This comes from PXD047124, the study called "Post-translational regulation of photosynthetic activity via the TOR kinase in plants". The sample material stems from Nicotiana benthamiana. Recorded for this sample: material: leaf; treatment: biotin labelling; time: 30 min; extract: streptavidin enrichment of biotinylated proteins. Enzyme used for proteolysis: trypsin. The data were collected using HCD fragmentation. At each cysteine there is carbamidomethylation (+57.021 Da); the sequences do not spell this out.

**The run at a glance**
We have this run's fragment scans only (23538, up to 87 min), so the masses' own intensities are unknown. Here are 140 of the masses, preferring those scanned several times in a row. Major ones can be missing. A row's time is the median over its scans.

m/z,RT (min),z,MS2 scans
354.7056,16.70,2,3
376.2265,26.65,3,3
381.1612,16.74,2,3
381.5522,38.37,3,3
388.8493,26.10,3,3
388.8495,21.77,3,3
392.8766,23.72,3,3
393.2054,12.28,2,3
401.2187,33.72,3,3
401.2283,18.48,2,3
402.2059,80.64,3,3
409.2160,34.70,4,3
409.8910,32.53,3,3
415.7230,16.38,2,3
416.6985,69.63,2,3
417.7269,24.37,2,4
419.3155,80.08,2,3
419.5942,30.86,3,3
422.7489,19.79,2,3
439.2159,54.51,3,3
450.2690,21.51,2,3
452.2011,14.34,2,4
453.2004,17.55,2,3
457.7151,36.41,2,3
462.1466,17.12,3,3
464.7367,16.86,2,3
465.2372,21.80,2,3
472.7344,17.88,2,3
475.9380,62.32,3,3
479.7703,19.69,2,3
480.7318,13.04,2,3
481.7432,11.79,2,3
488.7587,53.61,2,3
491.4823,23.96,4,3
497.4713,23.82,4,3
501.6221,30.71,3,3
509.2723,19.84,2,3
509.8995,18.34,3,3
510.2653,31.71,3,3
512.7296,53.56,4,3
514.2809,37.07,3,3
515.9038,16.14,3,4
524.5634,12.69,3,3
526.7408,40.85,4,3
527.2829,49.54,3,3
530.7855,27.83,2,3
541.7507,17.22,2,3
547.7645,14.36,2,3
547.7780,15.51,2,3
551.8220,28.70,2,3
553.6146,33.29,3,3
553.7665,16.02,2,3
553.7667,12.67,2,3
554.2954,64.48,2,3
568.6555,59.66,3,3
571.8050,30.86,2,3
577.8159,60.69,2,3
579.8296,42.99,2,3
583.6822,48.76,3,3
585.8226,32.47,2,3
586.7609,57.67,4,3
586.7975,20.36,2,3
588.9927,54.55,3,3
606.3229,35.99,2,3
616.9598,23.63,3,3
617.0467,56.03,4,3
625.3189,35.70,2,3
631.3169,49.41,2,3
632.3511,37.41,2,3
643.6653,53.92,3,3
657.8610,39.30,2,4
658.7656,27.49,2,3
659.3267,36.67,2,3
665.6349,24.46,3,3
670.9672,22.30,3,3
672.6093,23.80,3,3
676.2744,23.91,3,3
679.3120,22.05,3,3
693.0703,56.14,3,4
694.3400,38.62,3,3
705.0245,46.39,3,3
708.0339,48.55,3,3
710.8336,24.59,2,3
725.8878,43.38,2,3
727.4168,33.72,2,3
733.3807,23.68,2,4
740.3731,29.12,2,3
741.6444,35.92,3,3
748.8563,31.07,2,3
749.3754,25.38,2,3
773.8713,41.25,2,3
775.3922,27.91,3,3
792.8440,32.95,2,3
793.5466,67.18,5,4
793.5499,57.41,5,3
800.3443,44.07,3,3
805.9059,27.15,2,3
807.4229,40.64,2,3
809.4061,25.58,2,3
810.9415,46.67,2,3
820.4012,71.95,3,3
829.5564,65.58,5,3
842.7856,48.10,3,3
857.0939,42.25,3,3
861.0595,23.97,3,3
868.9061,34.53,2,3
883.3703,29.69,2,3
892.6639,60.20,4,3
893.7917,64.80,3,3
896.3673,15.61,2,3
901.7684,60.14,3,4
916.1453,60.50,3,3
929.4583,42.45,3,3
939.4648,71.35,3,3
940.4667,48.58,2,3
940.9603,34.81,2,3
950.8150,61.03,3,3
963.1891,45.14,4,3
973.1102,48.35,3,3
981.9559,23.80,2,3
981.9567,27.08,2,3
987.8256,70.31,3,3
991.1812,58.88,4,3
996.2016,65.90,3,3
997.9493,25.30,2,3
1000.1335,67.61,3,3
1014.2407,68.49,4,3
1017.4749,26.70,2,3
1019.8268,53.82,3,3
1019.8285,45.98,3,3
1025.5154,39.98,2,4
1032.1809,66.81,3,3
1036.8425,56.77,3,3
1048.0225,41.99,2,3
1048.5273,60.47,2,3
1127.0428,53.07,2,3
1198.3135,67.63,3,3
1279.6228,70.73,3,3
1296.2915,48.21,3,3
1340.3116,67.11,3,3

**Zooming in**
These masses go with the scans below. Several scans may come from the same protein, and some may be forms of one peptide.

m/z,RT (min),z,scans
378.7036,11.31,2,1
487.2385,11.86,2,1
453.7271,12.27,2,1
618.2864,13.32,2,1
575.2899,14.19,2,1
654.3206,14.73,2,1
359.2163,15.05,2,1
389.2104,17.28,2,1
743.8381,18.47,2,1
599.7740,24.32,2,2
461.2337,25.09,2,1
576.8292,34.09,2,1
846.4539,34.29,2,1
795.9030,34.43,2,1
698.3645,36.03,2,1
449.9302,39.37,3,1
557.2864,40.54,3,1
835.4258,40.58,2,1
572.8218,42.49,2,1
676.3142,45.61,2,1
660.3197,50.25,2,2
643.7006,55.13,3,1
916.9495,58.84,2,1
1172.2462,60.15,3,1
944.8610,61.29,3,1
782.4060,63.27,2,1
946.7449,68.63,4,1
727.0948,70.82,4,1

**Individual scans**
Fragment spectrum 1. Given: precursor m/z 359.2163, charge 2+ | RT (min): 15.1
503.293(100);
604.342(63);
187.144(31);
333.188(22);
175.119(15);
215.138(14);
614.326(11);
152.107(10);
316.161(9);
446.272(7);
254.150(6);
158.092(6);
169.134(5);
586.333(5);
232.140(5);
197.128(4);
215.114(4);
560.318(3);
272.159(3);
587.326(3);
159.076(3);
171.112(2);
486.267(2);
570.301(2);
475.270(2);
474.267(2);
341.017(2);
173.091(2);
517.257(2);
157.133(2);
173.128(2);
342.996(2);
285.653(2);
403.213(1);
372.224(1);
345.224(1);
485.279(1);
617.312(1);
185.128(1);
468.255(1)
Best candidate: LTGITGR, probability 0.99
Protein: Sedoheptulose-1,7-bisphosphatase, chloroplastic (LOC104226404, A0A1U7WHF7, Nicotiana sylvestris)
Ion assignments:
y5+ 503.293
y6+ 604.342
a2+ 187.144
y3+ 333.188
y1+ 175.119
b2+ 215.138
y3-NH3+ 316.161
y4+ 446.272
b3-H2O+ 254.150
y1-NH3+ 158.092
y6-H2O+ 586.333
y2+ 232.140
b2-H2O+ 197.128
y2-NH3+ 215.114
b3+ 272.159
int(TG) 159.076
int(GI) 171.112
y5-NH3+ 486.267
y5-H2O+ 485.279

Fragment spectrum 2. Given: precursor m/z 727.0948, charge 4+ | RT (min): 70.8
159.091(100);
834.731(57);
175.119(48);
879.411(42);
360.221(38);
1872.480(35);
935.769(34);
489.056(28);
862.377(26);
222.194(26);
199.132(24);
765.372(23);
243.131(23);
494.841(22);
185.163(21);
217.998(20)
Best candidate: unidentified

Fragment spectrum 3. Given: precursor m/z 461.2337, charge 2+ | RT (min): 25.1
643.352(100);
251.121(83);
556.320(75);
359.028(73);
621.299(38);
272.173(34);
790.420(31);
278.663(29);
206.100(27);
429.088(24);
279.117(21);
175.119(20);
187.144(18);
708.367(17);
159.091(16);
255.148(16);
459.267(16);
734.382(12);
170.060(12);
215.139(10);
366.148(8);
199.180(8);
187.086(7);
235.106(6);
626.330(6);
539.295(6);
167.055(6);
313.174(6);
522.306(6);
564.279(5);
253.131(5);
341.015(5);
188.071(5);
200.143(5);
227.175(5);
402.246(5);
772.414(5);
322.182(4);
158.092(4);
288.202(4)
Best candidate: MFSPGNLR, probability 0.99
Protein: Sedoheptulose-1,7-bisphosphatase, chloroplastic (LOC104226404, A0A1U7WHF7, Nicotiana sylvestris)
Ion assignments:
y6+ 643.352
a2+ 251.121
y5+ 556.320
y7+ 790.420
y5++ 278.663
b2+ 279.117
y1+ 175.119
y4+ 459.267
b3+ 366.148
int(FS) 235.106
y6-NH3+ 626.330
y5-NH3+ 539.295
y6-H2O++ 313.174
y3+ 402.246
y7-H2O+ 772.414
y6++ 322.182
y1-NH3+ 158.092
y2+ 288.202

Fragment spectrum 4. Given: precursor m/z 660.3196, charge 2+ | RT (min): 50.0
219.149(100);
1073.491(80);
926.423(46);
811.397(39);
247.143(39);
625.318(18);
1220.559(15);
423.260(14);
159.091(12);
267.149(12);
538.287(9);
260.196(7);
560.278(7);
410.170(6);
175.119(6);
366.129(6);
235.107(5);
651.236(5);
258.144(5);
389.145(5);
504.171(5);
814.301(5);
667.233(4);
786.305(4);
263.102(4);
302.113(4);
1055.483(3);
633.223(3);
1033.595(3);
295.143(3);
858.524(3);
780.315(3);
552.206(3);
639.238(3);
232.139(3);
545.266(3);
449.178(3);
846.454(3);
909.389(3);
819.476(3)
Best candidate: VFFDWSDYLK, probability 0.99
Protein: alanine--glyoxylate transaminase (LOC104225772, A0A1U7WMP7, Nicotiana sylvestris)
Ion assignments:
a2+ 219.149
y8+ 1073.491
y7+ 926.423
y6+ 811.397
b2+ 247.143
y5+ 625.318
y9+ 1220.559
y3+ 423.260
imm. W 159.091
int(FF-CO) 267.149
y4+ 538.287
y2+ 260.196
int(FFD) 410.170
int(SDY) 366.129
int(FD-CO) 235.107
int(DWS) 389.145
int(DWSD) 504.171
int(FD) 263.102
int(DW) 302.113
y8-H2O+ 1055.483
int(FF) 295.143
int(WSDY) 552.206
int(FDW) 449.178
y7-NH3+ 909.389

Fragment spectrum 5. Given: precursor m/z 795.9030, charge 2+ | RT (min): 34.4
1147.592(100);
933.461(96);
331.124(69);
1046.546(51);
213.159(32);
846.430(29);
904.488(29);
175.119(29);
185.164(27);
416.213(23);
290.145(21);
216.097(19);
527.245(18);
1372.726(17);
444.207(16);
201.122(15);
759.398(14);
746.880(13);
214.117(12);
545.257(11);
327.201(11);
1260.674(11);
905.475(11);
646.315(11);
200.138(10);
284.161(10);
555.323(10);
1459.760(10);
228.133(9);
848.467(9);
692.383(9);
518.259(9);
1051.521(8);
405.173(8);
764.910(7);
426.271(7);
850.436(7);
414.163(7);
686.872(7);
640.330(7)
Best candidate: SGADITISSLQIDDR, probability 0.75; else something else, probability 0.25
Ion assignments:
y10+ 1147.592
y8+ 933.461
b4+ 331.124
y9+ 1046.546
y7+ 846.430
y1+ 175.119
a5+ 416.213
y2+ 290.145
b3+ 216.097
b6-H2O+ 527.245
b5+ 444.207
int(IS) 201.122
y6+ 759.398
b6+ 545.257
y11+ 1260.674
y5+ 646.315
y4+ 518.259
y3+ 405.173
b7-H2O+ 640.330

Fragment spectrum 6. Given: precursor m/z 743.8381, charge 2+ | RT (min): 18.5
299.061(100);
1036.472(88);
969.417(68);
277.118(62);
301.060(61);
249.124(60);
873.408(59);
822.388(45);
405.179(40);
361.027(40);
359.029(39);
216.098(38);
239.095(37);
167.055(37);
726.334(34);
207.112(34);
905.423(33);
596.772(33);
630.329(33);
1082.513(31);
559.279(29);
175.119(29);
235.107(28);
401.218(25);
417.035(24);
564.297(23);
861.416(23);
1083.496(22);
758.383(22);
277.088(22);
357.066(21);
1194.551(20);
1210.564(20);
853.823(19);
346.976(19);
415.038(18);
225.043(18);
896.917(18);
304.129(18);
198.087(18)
Best candidate: FEQIM[+15.9949]EETTTNK, probability 0.90
Protein: Peroxidase (LOC104230883, A0A1U7X5C8, Nicotiana sylvestris)
Ion assignments:
y8+ 969.417
b2+ 277.118
a2+ 249.124
y7+ 822.388
b3+ 405.179
y8-CH4SO+ 905.423
y10-H2O++ 596.772
y9+ 1082.513
y5+ 564.297
y10+ 1210.564

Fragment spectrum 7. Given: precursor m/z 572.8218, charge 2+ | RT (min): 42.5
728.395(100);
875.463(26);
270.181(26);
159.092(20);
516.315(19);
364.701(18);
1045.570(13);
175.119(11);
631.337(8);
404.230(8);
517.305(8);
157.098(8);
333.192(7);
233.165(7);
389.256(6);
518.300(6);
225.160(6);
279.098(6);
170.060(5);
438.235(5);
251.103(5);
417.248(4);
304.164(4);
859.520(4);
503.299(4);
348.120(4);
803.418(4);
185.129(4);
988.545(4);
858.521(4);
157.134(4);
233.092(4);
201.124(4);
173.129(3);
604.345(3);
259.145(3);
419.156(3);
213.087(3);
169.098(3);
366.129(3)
Best candidate: VGLFPDVLER, probability 0.99
Protein: Uncharacterized protein LOC104248022 isoform X1 (LOC104248022, A0A1U7YH94, Nicotiana sylvestris)
Ion assignments:
b7+ 728.395
y7+ 875.463
b3+ 270.181
y4+ 516.315
y6++ 364.701
y9+ 1045.570
y1+ 175.119
y5+ 631.337
b2+ 157.098
a4+ 389.256
y7++ 438.235
b4+ 417.248
y2+ 304.164
y8+ 988.545
int(PD) 213.087

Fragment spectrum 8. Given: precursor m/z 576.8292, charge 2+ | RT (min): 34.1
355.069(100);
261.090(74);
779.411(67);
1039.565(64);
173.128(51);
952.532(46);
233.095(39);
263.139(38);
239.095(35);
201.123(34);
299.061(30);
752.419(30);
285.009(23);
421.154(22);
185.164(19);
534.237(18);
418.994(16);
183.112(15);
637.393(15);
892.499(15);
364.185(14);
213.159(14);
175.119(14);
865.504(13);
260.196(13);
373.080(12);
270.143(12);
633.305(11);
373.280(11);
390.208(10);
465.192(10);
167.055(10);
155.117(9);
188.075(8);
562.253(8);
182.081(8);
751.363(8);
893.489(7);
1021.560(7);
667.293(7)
Best candidate: ISSLDTYILK, probability 0.99
Protein: Uncharacterized protein LOC104248022 isoform X1 (LOC104248022, A0A1U7YH94, Nicotiana sylvestris)
Ion assignments:
y9+ 1039.565
a2+ 173.128
y8+ 952.532
b2+ 201.123
y6+ 752.419
b2-H2O+ 183.112
y5+ 637.393
y7+ 865.504
y2+ 260.196
b3-H2O+ 270.143
y3+ 373.280
y9-H2O+ 1021.560

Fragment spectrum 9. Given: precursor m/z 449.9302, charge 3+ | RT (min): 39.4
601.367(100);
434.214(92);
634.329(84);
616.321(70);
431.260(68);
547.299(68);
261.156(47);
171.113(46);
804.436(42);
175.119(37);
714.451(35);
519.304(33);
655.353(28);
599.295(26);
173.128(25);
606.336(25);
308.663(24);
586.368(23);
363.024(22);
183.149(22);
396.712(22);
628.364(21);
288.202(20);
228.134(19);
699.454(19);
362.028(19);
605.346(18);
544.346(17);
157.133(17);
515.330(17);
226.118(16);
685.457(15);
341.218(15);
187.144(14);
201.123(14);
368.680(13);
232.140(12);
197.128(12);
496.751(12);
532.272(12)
Best candidate: RYNLSLGLGLNK, probability 0.99
Protein: alanine--glyoxylate transaminase (LOC104225772, A0A1U7WMP7, Nicotiana sylvestris)
Ion assignments:
y6+ 601.367
b3+ 434.214
b5+ 634.329
b5-H2O+ 616.321
y4+ 431.260
b4+ 547.299
y2+ 261.156
int(LG) 171.113
b7+ 804.436
y7+ 714.451
a4+ 519.304
int(LS-CO) 173.128
a5+ 606.336
b5-H2O++ 308.663
int(NL) 228.134
y5+ 544.346
int(LGLG) 341.218
int(LS) 201.123

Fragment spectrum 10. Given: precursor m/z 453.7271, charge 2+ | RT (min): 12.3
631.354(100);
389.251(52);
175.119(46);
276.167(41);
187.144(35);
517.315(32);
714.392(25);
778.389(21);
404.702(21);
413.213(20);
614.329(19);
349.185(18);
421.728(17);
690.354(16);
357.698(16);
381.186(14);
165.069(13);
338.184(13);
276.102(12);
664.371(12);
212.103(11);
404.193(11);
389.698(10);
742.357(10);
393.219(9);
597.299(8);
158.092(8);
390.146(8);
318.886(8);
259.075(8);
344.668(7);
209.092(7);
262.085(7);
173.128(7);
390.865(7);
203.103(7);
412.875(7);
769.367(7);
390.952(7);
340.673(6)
Best candidate: GAM[+15.9949]NQLTR, probability 0.99
Protein: Tropinone reductase homolog At5g06060 (LOC107778082, A0A1S3YNS5, Nicotiana tabacum)
Ion assignments:
y5+ 631.354
y3+ 389.251
y1+ 175.119
y2+ 276.167
y4+ 517.315
y6-CH4SO+ 714.392
y6+ 778.389
y5-NH3+ 614.329
prec-CH4SO++ 421.728
y6-CH4SO++ 357.698
y6-NH3++ 381.186
b3+ 276.102
b3-CH4SO+ 212.103
y6++ 389.698
y1-NH3+ 158.092
b4+ 390.146
int(M[+15.9949]N) 262.085

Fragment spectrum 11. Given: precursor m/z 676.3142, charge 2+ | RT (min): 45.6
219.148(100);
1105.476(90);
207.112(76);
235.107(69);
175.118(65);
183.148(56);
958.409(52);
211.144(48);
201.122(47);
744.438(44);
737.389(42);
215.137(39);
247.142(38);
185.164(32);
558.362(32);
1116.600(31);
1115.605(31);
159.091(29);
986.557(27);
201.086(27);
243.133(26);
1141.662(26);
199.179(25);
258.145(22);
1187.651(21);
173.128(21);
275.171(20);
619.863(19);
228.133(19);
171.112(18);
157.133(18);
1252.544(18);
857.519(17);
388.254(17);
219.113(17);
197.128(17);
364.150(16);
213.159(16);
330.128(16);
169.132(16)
Best candidate: VFFDW[+31.9898]SDYLK, probability 0.35; else something else, probability 0.65
Protein: alanine--glyoxylate transaminase (LOC104225772, A0A1U7WMP7, Nicotiana sylvestris), if the peptide is right
Ion assignments:
a2+ 219.148
y8+ 1105.476
y7+ 958.409
b2+ 247.142
imm. W 159.091
y9+ 1252.544

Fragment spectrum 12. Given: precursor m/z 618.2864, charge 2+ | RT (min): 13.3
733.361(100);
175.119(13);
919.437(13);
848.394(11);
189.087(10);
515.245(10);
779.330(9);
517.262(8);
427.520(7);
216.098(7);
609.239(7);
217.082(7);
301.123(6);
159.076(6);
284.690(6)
Best candidate: TSQADPSYNPR, probability 0.99
Protein: Peroxidase (LOC104230883, A0A1U7X5C8, Nicotiana sylvestris)
Ion assignments:
y6+ 733.361
y1+ 175.119
y7+ 848.394
b2+ 189.087
y9-H2O++ 515.245
int(SQ) 216.098

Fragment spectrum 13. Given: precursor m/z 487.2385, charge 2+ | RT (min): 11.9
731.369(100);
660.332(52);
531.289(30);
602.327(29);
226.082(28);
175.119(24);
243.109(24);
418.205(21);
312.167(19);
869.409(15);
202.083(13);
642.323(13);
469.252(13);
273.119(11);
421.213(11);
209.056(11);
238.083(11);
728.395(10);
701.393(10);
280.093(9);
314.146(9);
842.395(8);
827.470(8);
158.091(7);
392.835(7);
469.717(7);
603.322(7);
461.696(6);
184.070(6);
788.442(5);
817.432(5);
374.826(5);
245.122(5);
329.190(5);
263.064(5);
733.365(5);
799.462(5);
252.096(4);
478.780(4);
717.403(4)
Best candidate: NQAELNER, probability 0.99
Protein: Tropinone reductase homolog At5g06060 (LOC107778082, A0A1S3YNS5, Nicotiana tabacum)
Ion assignments:
y6+ 731.369
y5+ 660.332
y4+ 531.289
b2-NH3+ 226.082
y1+ 175.119
b2+ 243.109
y3+ 418.205
y5-H2O+ 642.323
y7-H2O++ 421.213
b3+ 314.146
y7-NH3+ 842.395
y1-NH3+ 158.091

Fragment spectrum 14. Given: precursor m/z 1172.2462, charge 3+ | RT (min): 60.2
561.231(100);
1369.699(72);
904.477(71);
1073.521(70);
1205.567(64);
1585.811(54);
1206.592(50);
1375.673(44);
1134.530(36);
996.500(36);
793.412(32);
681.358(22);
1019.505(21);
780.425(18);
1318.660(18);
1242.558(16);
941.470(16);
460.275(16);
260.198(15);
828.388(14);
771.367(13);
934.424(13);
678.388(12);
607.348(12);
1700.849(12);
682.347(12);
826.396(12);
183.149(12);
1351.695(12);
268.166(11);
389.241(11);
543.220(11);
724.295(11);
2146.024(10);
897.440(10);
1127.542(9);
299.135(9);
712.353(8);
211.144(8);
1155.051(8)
Best candidate: VAGGPLGEVTDPLYPGGSFDPLGLADDPEAFAELK, probability 0.99
Protein: Chlorophyll a-b binding protein 7, chloroplastic (CAB7, P27491, Nicotiana tabacum)
Ion assignments:
int(PGGSFD) 561.231
b14+ 1369.699
y8+ 904.477
y21++ 1073.521
y11+ 1205.567
y15+ 1585.811
y13+ 1375.673
y10+ 1134.530
b11+ 996.500
y15++ 793.412
b8+ 681.358
y9+ 1019.505
b9+ 780.425
y12+ 1318.660
y4+ 460.275
y2+ 260.198
y6+ 678.388
y5+ 607.348
y16+ 1700.849
int(PL-CO) 183.149
b14-H2O+ 1351.695
int(GPL) 268.166
y3+ 389.241
y21+ 2146.024
int(PGGS) 299.135
int(PL) 211.144
y22++ 1155.051

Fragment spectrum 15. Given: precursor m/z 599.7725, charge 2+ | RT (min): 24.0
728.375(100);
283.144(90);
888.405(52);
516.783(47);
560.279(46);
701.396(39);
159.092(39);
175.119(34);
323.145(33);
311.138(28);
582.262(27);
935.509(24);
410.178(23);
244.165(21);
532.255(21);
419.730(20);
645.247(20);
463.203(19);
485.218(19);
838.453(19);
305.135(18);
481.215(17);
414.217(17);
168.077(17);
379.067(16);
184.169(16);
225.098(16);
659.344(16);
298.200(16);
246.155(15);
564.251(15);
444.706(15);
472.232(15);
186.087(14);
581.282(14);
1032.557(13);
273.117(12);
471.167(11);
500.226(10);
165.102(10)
Best candidate: YFCPVCGAPK, probability 0.90
Protein: Uncharacterized protein LOC104221489 (LOC104221489, A0A1U7VSI5, Nicotiana sylvestris)
Ion assignments:
y7+ 728.375
a2+ 283.144
y8+ 888.405
b2+ 311.138
y2+ 244.165
y5+ 532.255
int(PVCGA) 485.218
y8++ 444.706
b3+ 471.167

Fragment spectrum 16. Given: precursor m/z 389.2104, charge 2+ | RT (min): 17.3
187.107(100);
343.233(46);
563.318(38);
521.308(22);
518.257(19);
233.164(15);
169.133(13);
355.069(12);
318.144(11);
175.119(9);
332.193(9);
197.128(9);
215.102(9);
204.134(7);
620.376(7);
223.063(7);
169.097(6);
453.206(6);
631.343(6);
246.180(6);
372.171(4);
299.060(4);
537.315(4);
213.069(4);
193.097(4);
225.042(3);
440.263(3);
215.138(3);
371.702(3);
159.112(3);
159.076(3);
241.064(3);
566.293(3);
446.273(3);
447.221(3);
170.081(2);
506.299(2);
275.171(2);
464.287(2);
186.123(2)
Best candidate: DVGYPVK, probability 0.95
Protein: alanine--glyoxylate transaminase (LOC104225772, A0A1U7WMP7, Nicotiana sylvestris)
Ion assignments:
a2+ 187.107
y3+ 343.233
y5+ 563.318
int(PV-CO) 169.133
int(GYP) 318.144
int(PV) 197.128
b2+ 215.102
y2+ 246.180
y4+ 506.299

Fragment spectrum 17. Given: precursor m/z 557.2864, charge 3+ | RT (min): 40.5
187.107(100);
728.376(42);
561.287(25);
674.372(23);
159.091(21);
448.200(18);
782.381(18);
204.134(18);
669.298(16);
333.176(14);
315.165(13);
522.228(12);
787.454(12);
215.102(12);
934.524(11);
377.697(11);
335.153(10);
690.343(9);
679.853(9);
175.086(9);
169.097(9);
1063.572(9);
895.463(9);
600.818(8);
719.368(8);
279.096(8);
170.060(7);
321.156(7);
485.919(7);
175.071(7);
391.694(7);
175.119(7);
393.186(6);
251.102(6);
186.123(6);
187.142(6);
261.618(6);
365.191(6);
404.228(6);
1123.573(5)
Best candidate: DVPGTHEFLLLDEGK, probability 0.99
Protein: Sedoheptulose-1,7-bisphosphatase, chloroplastic (LOC104226404, A0A1U7WHF7, Nicotiana sylvestris)
Ion assignments:
a2+ 187.107
y13++ 728.376
y5+ 561.287
y6+ 674.372
y4+ 448.200
y2+ 204.134
int(PGTHEF) 669.298
y3+ 333.176
y3-H2O+ 315.165
int(PGTHE) 522.228
y7+ 787.454
b2+ 215.102
y8+ 934.524
y12++ 679.853
y9+ 1063.572
y10++ 600.818
y13-H2O++ 719.368
y13+++ 485.919
int(PGTH) 393.186
y2-H2O+ 186.123

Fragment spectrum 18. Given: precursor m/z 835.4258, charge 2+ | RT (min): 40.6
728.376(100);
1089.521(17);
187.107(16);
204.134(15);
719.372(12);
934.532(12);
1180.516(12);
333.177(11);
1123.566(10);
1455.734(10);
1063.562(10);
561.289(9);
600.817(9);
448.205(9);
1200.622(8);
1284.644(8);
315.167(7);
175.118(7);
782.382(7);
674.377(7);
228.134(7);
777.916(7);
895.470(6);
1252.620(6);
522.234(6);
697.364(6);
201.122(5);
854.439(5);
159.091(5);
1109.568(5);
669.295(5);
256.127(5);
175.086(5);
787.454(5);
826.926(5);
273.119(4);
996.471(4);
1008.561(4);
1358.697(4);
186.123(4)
The same neutral mass as scan 17, in a different charge state and at about the same time. Recurring here: scan 17's y4+, y5+, y6+, y7+, y8+, y9+, y10++ and y13++.
Best candidate: DVPGTHEFLLLDEGK, probability 0.99
Protein: Sedoheptulose-1,7-bisphosphatase, chloroplastic (LOC104226404, A0A1U7WHF7, Nicotiana sylvestris)
Ion assignments:
y13++ 728.376
a2+ 187.107
y2+ 204.134
y13-H2O++ 719.372
y8+ 934.532
y3+ 333.177
y13+ 1455.734
y9+ 1063.562
y5+ 561.289
y10++ 600.817
y4+ 448.205
y10+ 1200.622
y11-NH3+ 1284.644
y3-H2O+ 315.167
y6+ 674.377
y14++ 777.916
int(PGTHE) 522.234
b10+ 1109.568
int(PGTHEF) 669.295
int(PGT) 256.127
y7+ 787.454
prec-NH3++ 826.926
b9+ 996.471
y12+ 1358.697
y2-H2O+ 186.123

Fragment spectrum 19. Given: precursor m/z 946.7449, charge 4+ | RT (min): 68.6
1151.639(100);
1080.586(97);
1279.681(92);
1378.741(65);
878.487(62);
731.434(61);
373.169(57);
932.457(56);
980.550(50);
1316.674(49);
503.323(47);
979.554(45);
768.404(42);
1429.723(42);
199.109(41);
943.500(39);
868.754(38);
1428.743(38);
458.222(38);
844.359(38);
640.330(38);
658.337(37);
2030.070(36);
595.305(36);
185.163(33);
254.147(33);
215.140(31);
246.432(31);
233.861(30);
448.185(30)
Best candidate: unidentified

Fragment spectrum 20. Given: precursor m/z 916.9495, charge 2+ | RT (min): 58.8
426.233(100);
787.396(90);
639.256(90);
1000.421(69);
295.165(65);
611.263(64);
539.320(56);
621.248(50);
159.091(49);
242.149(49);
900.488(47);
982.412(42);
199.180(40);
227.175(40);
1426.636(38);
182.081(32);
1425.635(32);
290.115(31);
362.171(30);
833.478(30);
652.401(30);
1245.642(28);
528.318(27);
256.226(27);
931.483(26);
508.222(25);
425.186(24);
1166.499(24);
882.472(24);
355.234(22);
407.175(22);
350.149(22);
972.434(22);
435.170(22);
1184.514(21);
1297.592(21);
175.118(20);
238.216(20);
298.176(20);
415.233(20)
Best candidate: MGTYWPYTPSIQLLY, probability 0.99
Protein: alanine--glyoxylate transaminase (LOC104225772, A0A1U7WMP7, Nicotiana sylvestris)
Ion assignments:
int(PSIQ) 426.233
b5+ 639.256
b8+ 1000.421
y2+ 295.165
a5+ 611.263
int(PSIQL) 539.320
b5-H2O+ 621.248
imm. W 159.091
b8-H2O+ 982.412
b12+ isotope 1426.636
y1+ 182.081
b12+ 1425.635
b3+ 290.115
int(PYT) 362.171
y7+ 833.478
int(PSIQLL) 652.401
b10-H2O+ 1166.499
int(IQL) 355.234
b4-H2O+ 435.170
b10+ 1184.514
b11+ 1297.592
int(PSI) 298.176

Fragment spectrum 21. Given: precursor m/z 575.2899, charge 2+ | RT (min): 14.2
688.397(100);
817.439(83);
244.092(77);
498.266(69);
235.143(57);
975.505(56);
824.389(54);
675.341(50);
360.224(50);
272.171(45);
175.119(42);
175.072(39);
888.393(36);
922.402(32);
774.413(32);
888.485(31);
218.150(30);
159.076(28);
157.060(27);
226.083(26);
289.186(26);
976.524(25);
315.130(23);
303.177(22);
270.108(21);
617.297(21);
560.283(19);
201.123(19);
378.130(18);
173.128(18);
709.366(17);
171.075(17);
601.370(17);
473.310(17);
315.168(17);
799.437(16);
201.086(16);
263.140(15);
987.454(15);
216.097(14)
Best candidate: SSSAESQIAAAK, probability 0.99
Protein: Uncharacterized protein LOC104241584 (LOC104241584, A0A1U7Y7N9, Nicotiana sylvestris)
Ion assignments:
y7+ 688.397
y8+ 817.439
b3-H2O+ 244.092
y10+ 975.505
y4+ 360.224
b2+ 175.072
y9+ 888.485
y2+ 218.150
int(SA) 159.076
b2-H2O+ 157.060
y3+ 289.186
b4-H2O+ 315.130
y2-NH3+ 201.123
y6+ 601.370
y5+ 473.310
y8-H2O+ 799.437
int(AE) 201.086
int(SQ) 216.097

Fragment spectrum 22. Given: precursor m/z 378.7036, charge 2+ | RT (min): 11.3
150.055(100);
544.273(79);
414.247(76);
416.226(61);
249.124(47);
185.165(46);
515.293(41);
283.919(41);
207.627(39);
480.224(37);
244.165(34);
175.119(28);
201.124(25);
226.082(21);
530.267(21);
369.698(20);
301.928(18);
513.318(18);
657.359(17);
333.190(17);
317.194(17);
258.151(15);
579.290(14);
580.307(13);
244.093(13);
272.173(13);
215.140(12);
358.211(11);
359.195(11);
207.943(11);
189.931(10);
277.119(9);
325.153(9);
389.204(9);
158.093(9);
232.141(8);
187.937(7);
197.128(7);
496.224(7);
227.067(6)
Best candidate: QDVPAAR, probability 0.95
Protein: ADP-ribosylation factor GTPase-activating protein AGD5 isoform X1 (LOC107775182, A0A1S3YED5, Nicotiana tabacum)
Ion assignments:
y4+ 414.247
y4++ 207.627
y1+ 175.119
b2-H2O+ 226.082
prec-H2O++ 369.698
y5+ 513.318
y3+ 317.194
b2+ 244.093
b3-H2O+ 325.153
y1-NH3+ 158.093
b2-NH3+ 227.067

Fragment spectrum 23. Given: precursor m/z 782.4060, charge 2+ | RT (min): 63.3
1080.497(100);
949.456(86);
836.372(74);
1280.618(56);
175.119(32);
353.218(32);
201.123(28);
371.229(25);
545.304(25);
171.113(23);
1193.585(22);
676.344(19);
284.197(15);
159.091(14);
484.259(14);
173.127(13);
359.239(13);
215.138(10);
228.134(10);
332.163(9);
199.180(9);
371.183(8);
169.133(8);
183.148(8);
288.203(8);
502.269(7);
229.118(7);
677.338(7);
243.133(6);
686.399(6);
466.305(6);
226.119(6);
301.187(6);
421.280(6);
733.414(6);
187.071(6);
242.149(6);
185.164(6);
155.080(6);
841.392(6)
Best candidate: GLISLMLCMGEALR, probability 0.99
Protein: a variant or close relative of Sedoheptulose-1,7-bisphosphatase, chloroplastic (LOC104226404, A0A1U7WHF7, Nicotiana sylvestris)
Ion assignments:
y9+ 1080.497
y8+ 949.456
y7+ 836.372
y11+ 1280.618
y1+ 175.119
b4-H2O+ 353.218
int(IS) 201.123
b4+ 371.229
y5+ 545.304
b2+ 171.113
y10+ 1193.585
y6+ 676.344
b3+ 284.197
int(IS-CO) 173.127
y3+ 359.239
int(SLM) 332.163
y2+ 288.203
b5-H2O+ 466.305
int(GE) 187.071

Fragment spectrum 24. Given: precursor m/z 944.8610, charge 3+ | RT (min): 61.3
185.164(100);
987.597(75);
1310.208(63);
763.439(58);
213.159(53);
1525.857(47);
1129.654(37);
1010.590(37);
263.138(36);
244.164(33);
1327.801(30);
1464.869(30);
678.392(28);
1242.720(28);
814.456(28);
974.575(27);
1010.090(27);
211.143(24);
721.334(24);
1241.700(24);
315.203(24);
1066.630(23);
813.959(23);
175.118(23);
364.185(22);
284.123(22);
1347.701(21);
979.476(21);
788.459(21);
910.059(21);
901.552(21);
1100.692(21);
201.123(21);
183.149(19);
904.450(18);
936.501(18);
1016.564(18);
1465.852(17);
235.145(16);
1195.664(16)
Best candidate: LVDDEQLAELVAAHGAVIPLVGLLYGR via the M+1 peak, probability 0.90
Protein: Uncharacterized protein LOC104241584 (LOC104241584, A0A1U7Y7N9, Nicotiana sylvestris)
Ion assignments:
a2+ 185.164
y9+ 987.597
y25++ 1310.208
b2+ 213.159
y20++ isotope 1010.590
y13+ 1327.801
y14+ 1464.869
y6+ 678.392
y19++ 974.575
y20++ 1010.090
int(IP) 211.143
y21++ 1066.630
y1+ 175.118
y18++ 910.059
y18-NH3++ 901.552
y10+ 1100.692
int(IP-CO) 183.149

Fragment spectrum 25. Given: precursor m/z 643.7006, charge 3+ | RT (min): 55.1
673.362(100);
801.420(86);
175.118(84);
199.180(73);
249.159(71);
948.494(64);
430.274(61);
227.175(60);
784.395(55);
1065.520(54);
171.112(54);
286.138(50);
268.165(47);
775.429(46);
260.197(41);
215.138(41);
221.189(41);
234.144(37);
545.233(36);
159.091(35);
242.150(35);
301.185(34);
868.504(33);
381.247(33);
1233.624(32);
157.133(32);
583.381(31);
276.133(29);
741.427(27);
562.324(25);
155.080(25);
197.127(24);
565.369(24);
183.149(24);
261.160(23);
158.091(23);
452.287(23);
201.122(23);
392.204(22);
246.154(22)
Best candidate: LLATLALGDLFQNEALAR, probability 0.99
Protein: Uncharacterized protein LOC104241584 (LOC104241584, A0A1U7Y7N9, Nicotiana sylvestris)
Ion assignments:
y6+ 673.362
y7+ 801.420
y1+ 175.118
a2+ 199.180
y8+ 948.494
y4+ 430.274
b2+ 227.175
y7-NH3+ 784.395
int(LG) 171.112
int(LGD) 286.138
int(TL) 215.138
int(ALG) 242.150
b9+ 868.504
b4-H2O+ 381.247
y11+ 1233.624
b6+ 583.381
int(FQ) 276.133
int(TL-H2O) 197.127
b6-H2O+ 565.369
int(LF) 261.160
y1-NH3+ 158.091
y7-H2O++ 392.204
y2+ 246.154

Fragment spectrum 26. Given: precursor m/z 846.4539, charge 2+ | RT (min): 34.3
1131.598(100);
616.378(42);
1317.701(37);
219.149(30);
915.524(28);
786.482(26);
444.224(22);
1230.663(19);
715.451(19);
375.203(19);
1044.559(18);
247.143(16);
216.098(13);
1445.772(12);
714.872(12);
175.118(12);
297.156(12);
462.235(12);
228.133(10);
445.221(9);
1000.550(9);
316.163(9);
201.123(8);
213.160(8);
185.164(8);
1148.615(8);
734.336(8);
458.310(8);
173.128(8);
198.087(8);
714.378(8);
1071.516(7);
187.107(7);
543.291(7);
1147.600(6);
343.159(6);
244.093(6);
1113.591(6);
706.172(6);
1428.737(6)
Best candidate: FVQSVSEEAVGTGLIR, probability 0.99
Protein: signal-recognition-particle GTPase (LOC104219555, A0A1U7VUD2, Nicotiana sylvestris)
Ion assignments:
y11+ 1131.598
y6+ 616.378
y13+ 1317.701
a2+ 219.149
y9+ 915.524
y8+ 786.482
b4-H2O+ 444.224
y12+ 1230.663
y7+ 715.451
b3+ 375.203
y10+ 1044.559
b2+ 247.143
int(QS) 216.098
y14+ 1445.772
y14-NH3++ 714.872
y1+ 175.118
b4+ 462.235
int(VQ) 228.133
y4+ 458.310
int(QS-H2O) 198.087
y14-H2O++ 714.378
int(SV) 187.107
b5-H2O+ 543.291
y11-H2O+ 1113.591
y14-NH3+ 1428.737

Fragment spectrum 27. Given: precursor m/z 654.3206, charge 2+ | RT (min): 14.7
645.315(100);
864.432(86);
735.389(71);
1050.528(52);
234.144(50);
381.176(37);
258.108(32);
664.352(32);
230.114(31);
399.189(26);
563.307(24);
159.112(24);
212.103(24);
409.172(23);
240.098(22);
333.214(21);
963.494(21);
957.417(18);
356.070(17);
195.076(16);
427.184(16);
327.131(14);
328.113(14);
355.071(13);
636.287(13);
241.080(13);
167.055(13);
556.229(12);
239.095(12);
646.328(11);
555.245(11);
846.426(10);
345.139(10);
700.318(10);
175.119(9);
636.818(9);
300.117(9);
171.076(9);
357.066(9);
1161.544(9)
Best candidate: QESVEATTEVSK, probability 0.75; else something else, probability 0.25
Ion assignments:
prec-H2O++ 645.315
y8+ 864.432
y7+ 735.389
y10+ 1050.528
y2+ 234.144
b2+ 258.108
y6+ 664.352
a2+ 230.114
y5+ 563.307
b2-H2O+ 240.098
y3+ 333.214
y9+ 963.494
b9-H2O+ 957.417
b4-NH3+ 427.184
b3-H2O+ 327.131
b3-NH3+ 328.113
b2-NH3+ 241.080
b5-NH3+ 556.229
b5-H2O+ 555.245
y8-H2O+ 846.426
b3+ 345.139
b11+ 1161.544

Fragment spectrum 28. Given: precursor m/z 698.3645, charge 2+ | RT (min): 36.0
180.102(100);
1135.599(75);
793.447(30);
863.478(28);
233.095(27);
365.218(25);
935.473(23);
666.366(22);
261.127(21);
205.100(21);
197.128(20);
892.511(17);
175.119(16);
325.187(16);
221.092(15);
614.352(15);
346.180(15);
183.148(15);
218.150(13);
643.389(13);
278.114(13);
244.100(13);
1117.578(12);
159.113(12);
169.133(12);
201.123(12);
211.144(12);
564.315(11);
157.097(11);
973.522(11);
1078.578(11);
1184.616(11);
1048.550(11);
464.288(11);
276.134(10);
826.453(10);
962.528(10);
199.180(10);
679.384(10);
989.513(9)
Best candidate: LM[+15.9949]GGEVSELVFAK, probability 0.99
Protein: signal-recognition-particle GTPase (LOC104219555, A0A1U7VUD2, Nicotiana sylvestris)
Ion assignments:
y11+ 1135.599
y7+ 793.447
y3+ 365.218
prec-CH4SO++ 666.366
b2+ 261.127
b2-CH4SO+ 197.128
y8+ 892.511
y2+ 218.150
y11-H2O+ 1117.578
y2-NH3+ 201.123
y10+ 1078.578
y4+ 464.288

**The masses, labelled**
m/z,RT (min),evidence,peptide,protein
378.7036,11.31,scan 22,QDVPAAR,ADP-ribosylation factor GTPase-activating protein AGD5 isoform X1 (A0A1S3YED5)
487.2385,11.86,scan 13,NQAELNER,Tropinone reductase homolog At5g06060 (A0A1S3YNS5)
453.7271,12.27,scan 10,GAM[+15.9949]NQLTR,Tropinone reductase homolog At5g06060 (A0A1S3YNS5)
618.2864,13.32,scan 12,TSQADPSYNPR,Peroxidase (A0A1U7X5C8)
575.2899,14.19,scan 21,SSSAESQIAAAK,Uncharacterized protein LOC104241584 (A0A1U7Y7N9)
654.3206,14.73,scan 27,QESVEATTEVSK (uncertain),-
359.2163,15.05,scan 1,LTGITGR,"Sedoheptulose-1,7-bisphosphatase, chloroplastic (A0A1U7WHF7)"
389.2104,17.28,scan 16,DVGYPVK,alanine--glyoxylate transaminase (A0A1U7WMP7)
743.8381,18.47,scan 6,FEQIM[+15.9949]EETTTNK,Peroxidase (A0A1U7X5C8)
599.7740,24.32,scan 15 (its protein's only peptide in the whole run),YFCPVCGAPK,Uncharacterized protein LOC104221489 (A0A1U7VSI5) (rests on one peptide)
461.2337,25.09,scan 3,MFSPGNLR,"Sedoheptulose-1,7-bisphosphatase, chloroplastic (A0A1U7WHF7)"
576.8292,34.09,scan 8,ISSLDTYILK,Uncharacterized protein LOC104248022 isoform X1 (A0A1U7YH94)
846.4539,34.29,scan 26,FVQSVSEEAVGTGLIR,signal-recognition-particle GTPase (A0A1U7VUD2)
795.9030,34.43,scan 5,SGADITISSLQIDDR (uncertain),-
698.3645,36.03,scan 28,LM[+15.9949]GGEVSELVFAK,signal-recognition-particle GTPase (A0A1U7VUD2)
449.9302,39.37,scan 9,RYNLSLGLGLNK,alanine--glyoxylate transaminase (A0A1U7WMP7)
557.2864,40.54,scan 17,DVPGTHEFLLLDEGK,"Sedoheptulose-1,7-bisphosphatase, chloroplastic (A0A1U7WHF7)"
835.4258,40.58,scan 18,DVPGTHEFLLLDEGK,"Sedoheptulose-1,7-bisphosphatase, chloroplastic (A0A1U7WHF7)"
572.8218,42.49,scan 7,VGLFPDVLER,Uncharacterized protein LOC104248022 isoform X1 (A0A1U7YH94)
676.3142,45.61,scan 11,VFFDW[+31.9898]SDYLK (only a guess),"alanine--glyoxylate transaminase (A0A1U7WMP7), if the peptide is right"
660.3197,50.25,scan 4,VFFDWSDYLK,alanine--glyoxylate transaminase (A0A1U7WMP7)
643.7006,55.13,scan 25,LLATLALGDLFQNEALAR,Uncharacterized protein LOC104241584 (A0A1U7Y7N9)
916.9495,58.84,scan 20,MGTYWPYTPSIQLLY,alanine--glyoxylate transaminase (A0A1U7WMP7)
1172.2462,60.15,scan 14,VAGGPLGEVTDPLYPGGSFDPLGLADDPEAFAELK,CAB7
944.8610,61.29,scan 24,LVDDEQLAELVAAHGAVIPLVGLLYGR via the M+1 peak,Uncharacterized protein LOC104241584 (A0A1U7Y7N9)
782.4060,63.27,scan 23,GLISLMLCMGEALR,"a variant or close relative of Sedoheptulose-1,7-bisphosphatase, chloroplastic (A0A1U7WHF7)"
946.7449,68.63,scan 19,unknown,-
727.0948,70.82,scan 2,unknown,-

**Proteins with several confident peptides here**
- Scans 1, 3, 17, 18 and 23: 4 peptides of Sedoheptulose-1,7-bisphosphatase, chloroplastic (LOC104226404, A0A1U7WHF7, Nicotiana sylvestris) or of its close relatives.
- Scans 4, 9, 16 and 20: 4 peptides of alanine--glyoxylate transaminase (LOC104225772, A0A1U7WMP7, Nicotiana sylvestris). These scans cover residues 230-239, 243-257, 329-340 and 372-378 of its 401 residues. Scan 11 may belong here too.
- Scans 6 and 12: 2 peptides of Peroxidase (LOC104230883, A0A1U7X5C8, Nicotiana sylvestris). These scans cover residues 39-50 and 215-225 of its 329 residues.
- Scans 7 and 8: 2 peptides of Uncharacterized protein LOC104248022 isoform X1 (LOC104248022, A0A1U7YH94, Nicotiana sylvestris). These scans cover residues 170-179 and 181-190 of its 343 residues.
- Scans 10 and 13: 2 peptides of Tropinone reductase homolog At5g06060 (LOC107778082, A0A1S3YNS5, Nicotiana tabacum). These scans cover residues 50-57 and 172-179 of its 269 residues.
- Scans 21, 24 and 25: 3 peptides of Uncharacterized protein LOC104241584 (LOC104241584, A0A1U7Y7N9, Nicotiana sylvestris). These scans cover residues 136-147, 1412-1438 and 1778-1795 of its 2133 residues.
- Scans 26 and 28: 2 peptides of signal-recognition-particle GTPase (LOC104219555, A0A1U7VUD2, Nicotiana sylvestris). These scans cover residues 126-141 and 160-172 of its 563 residues.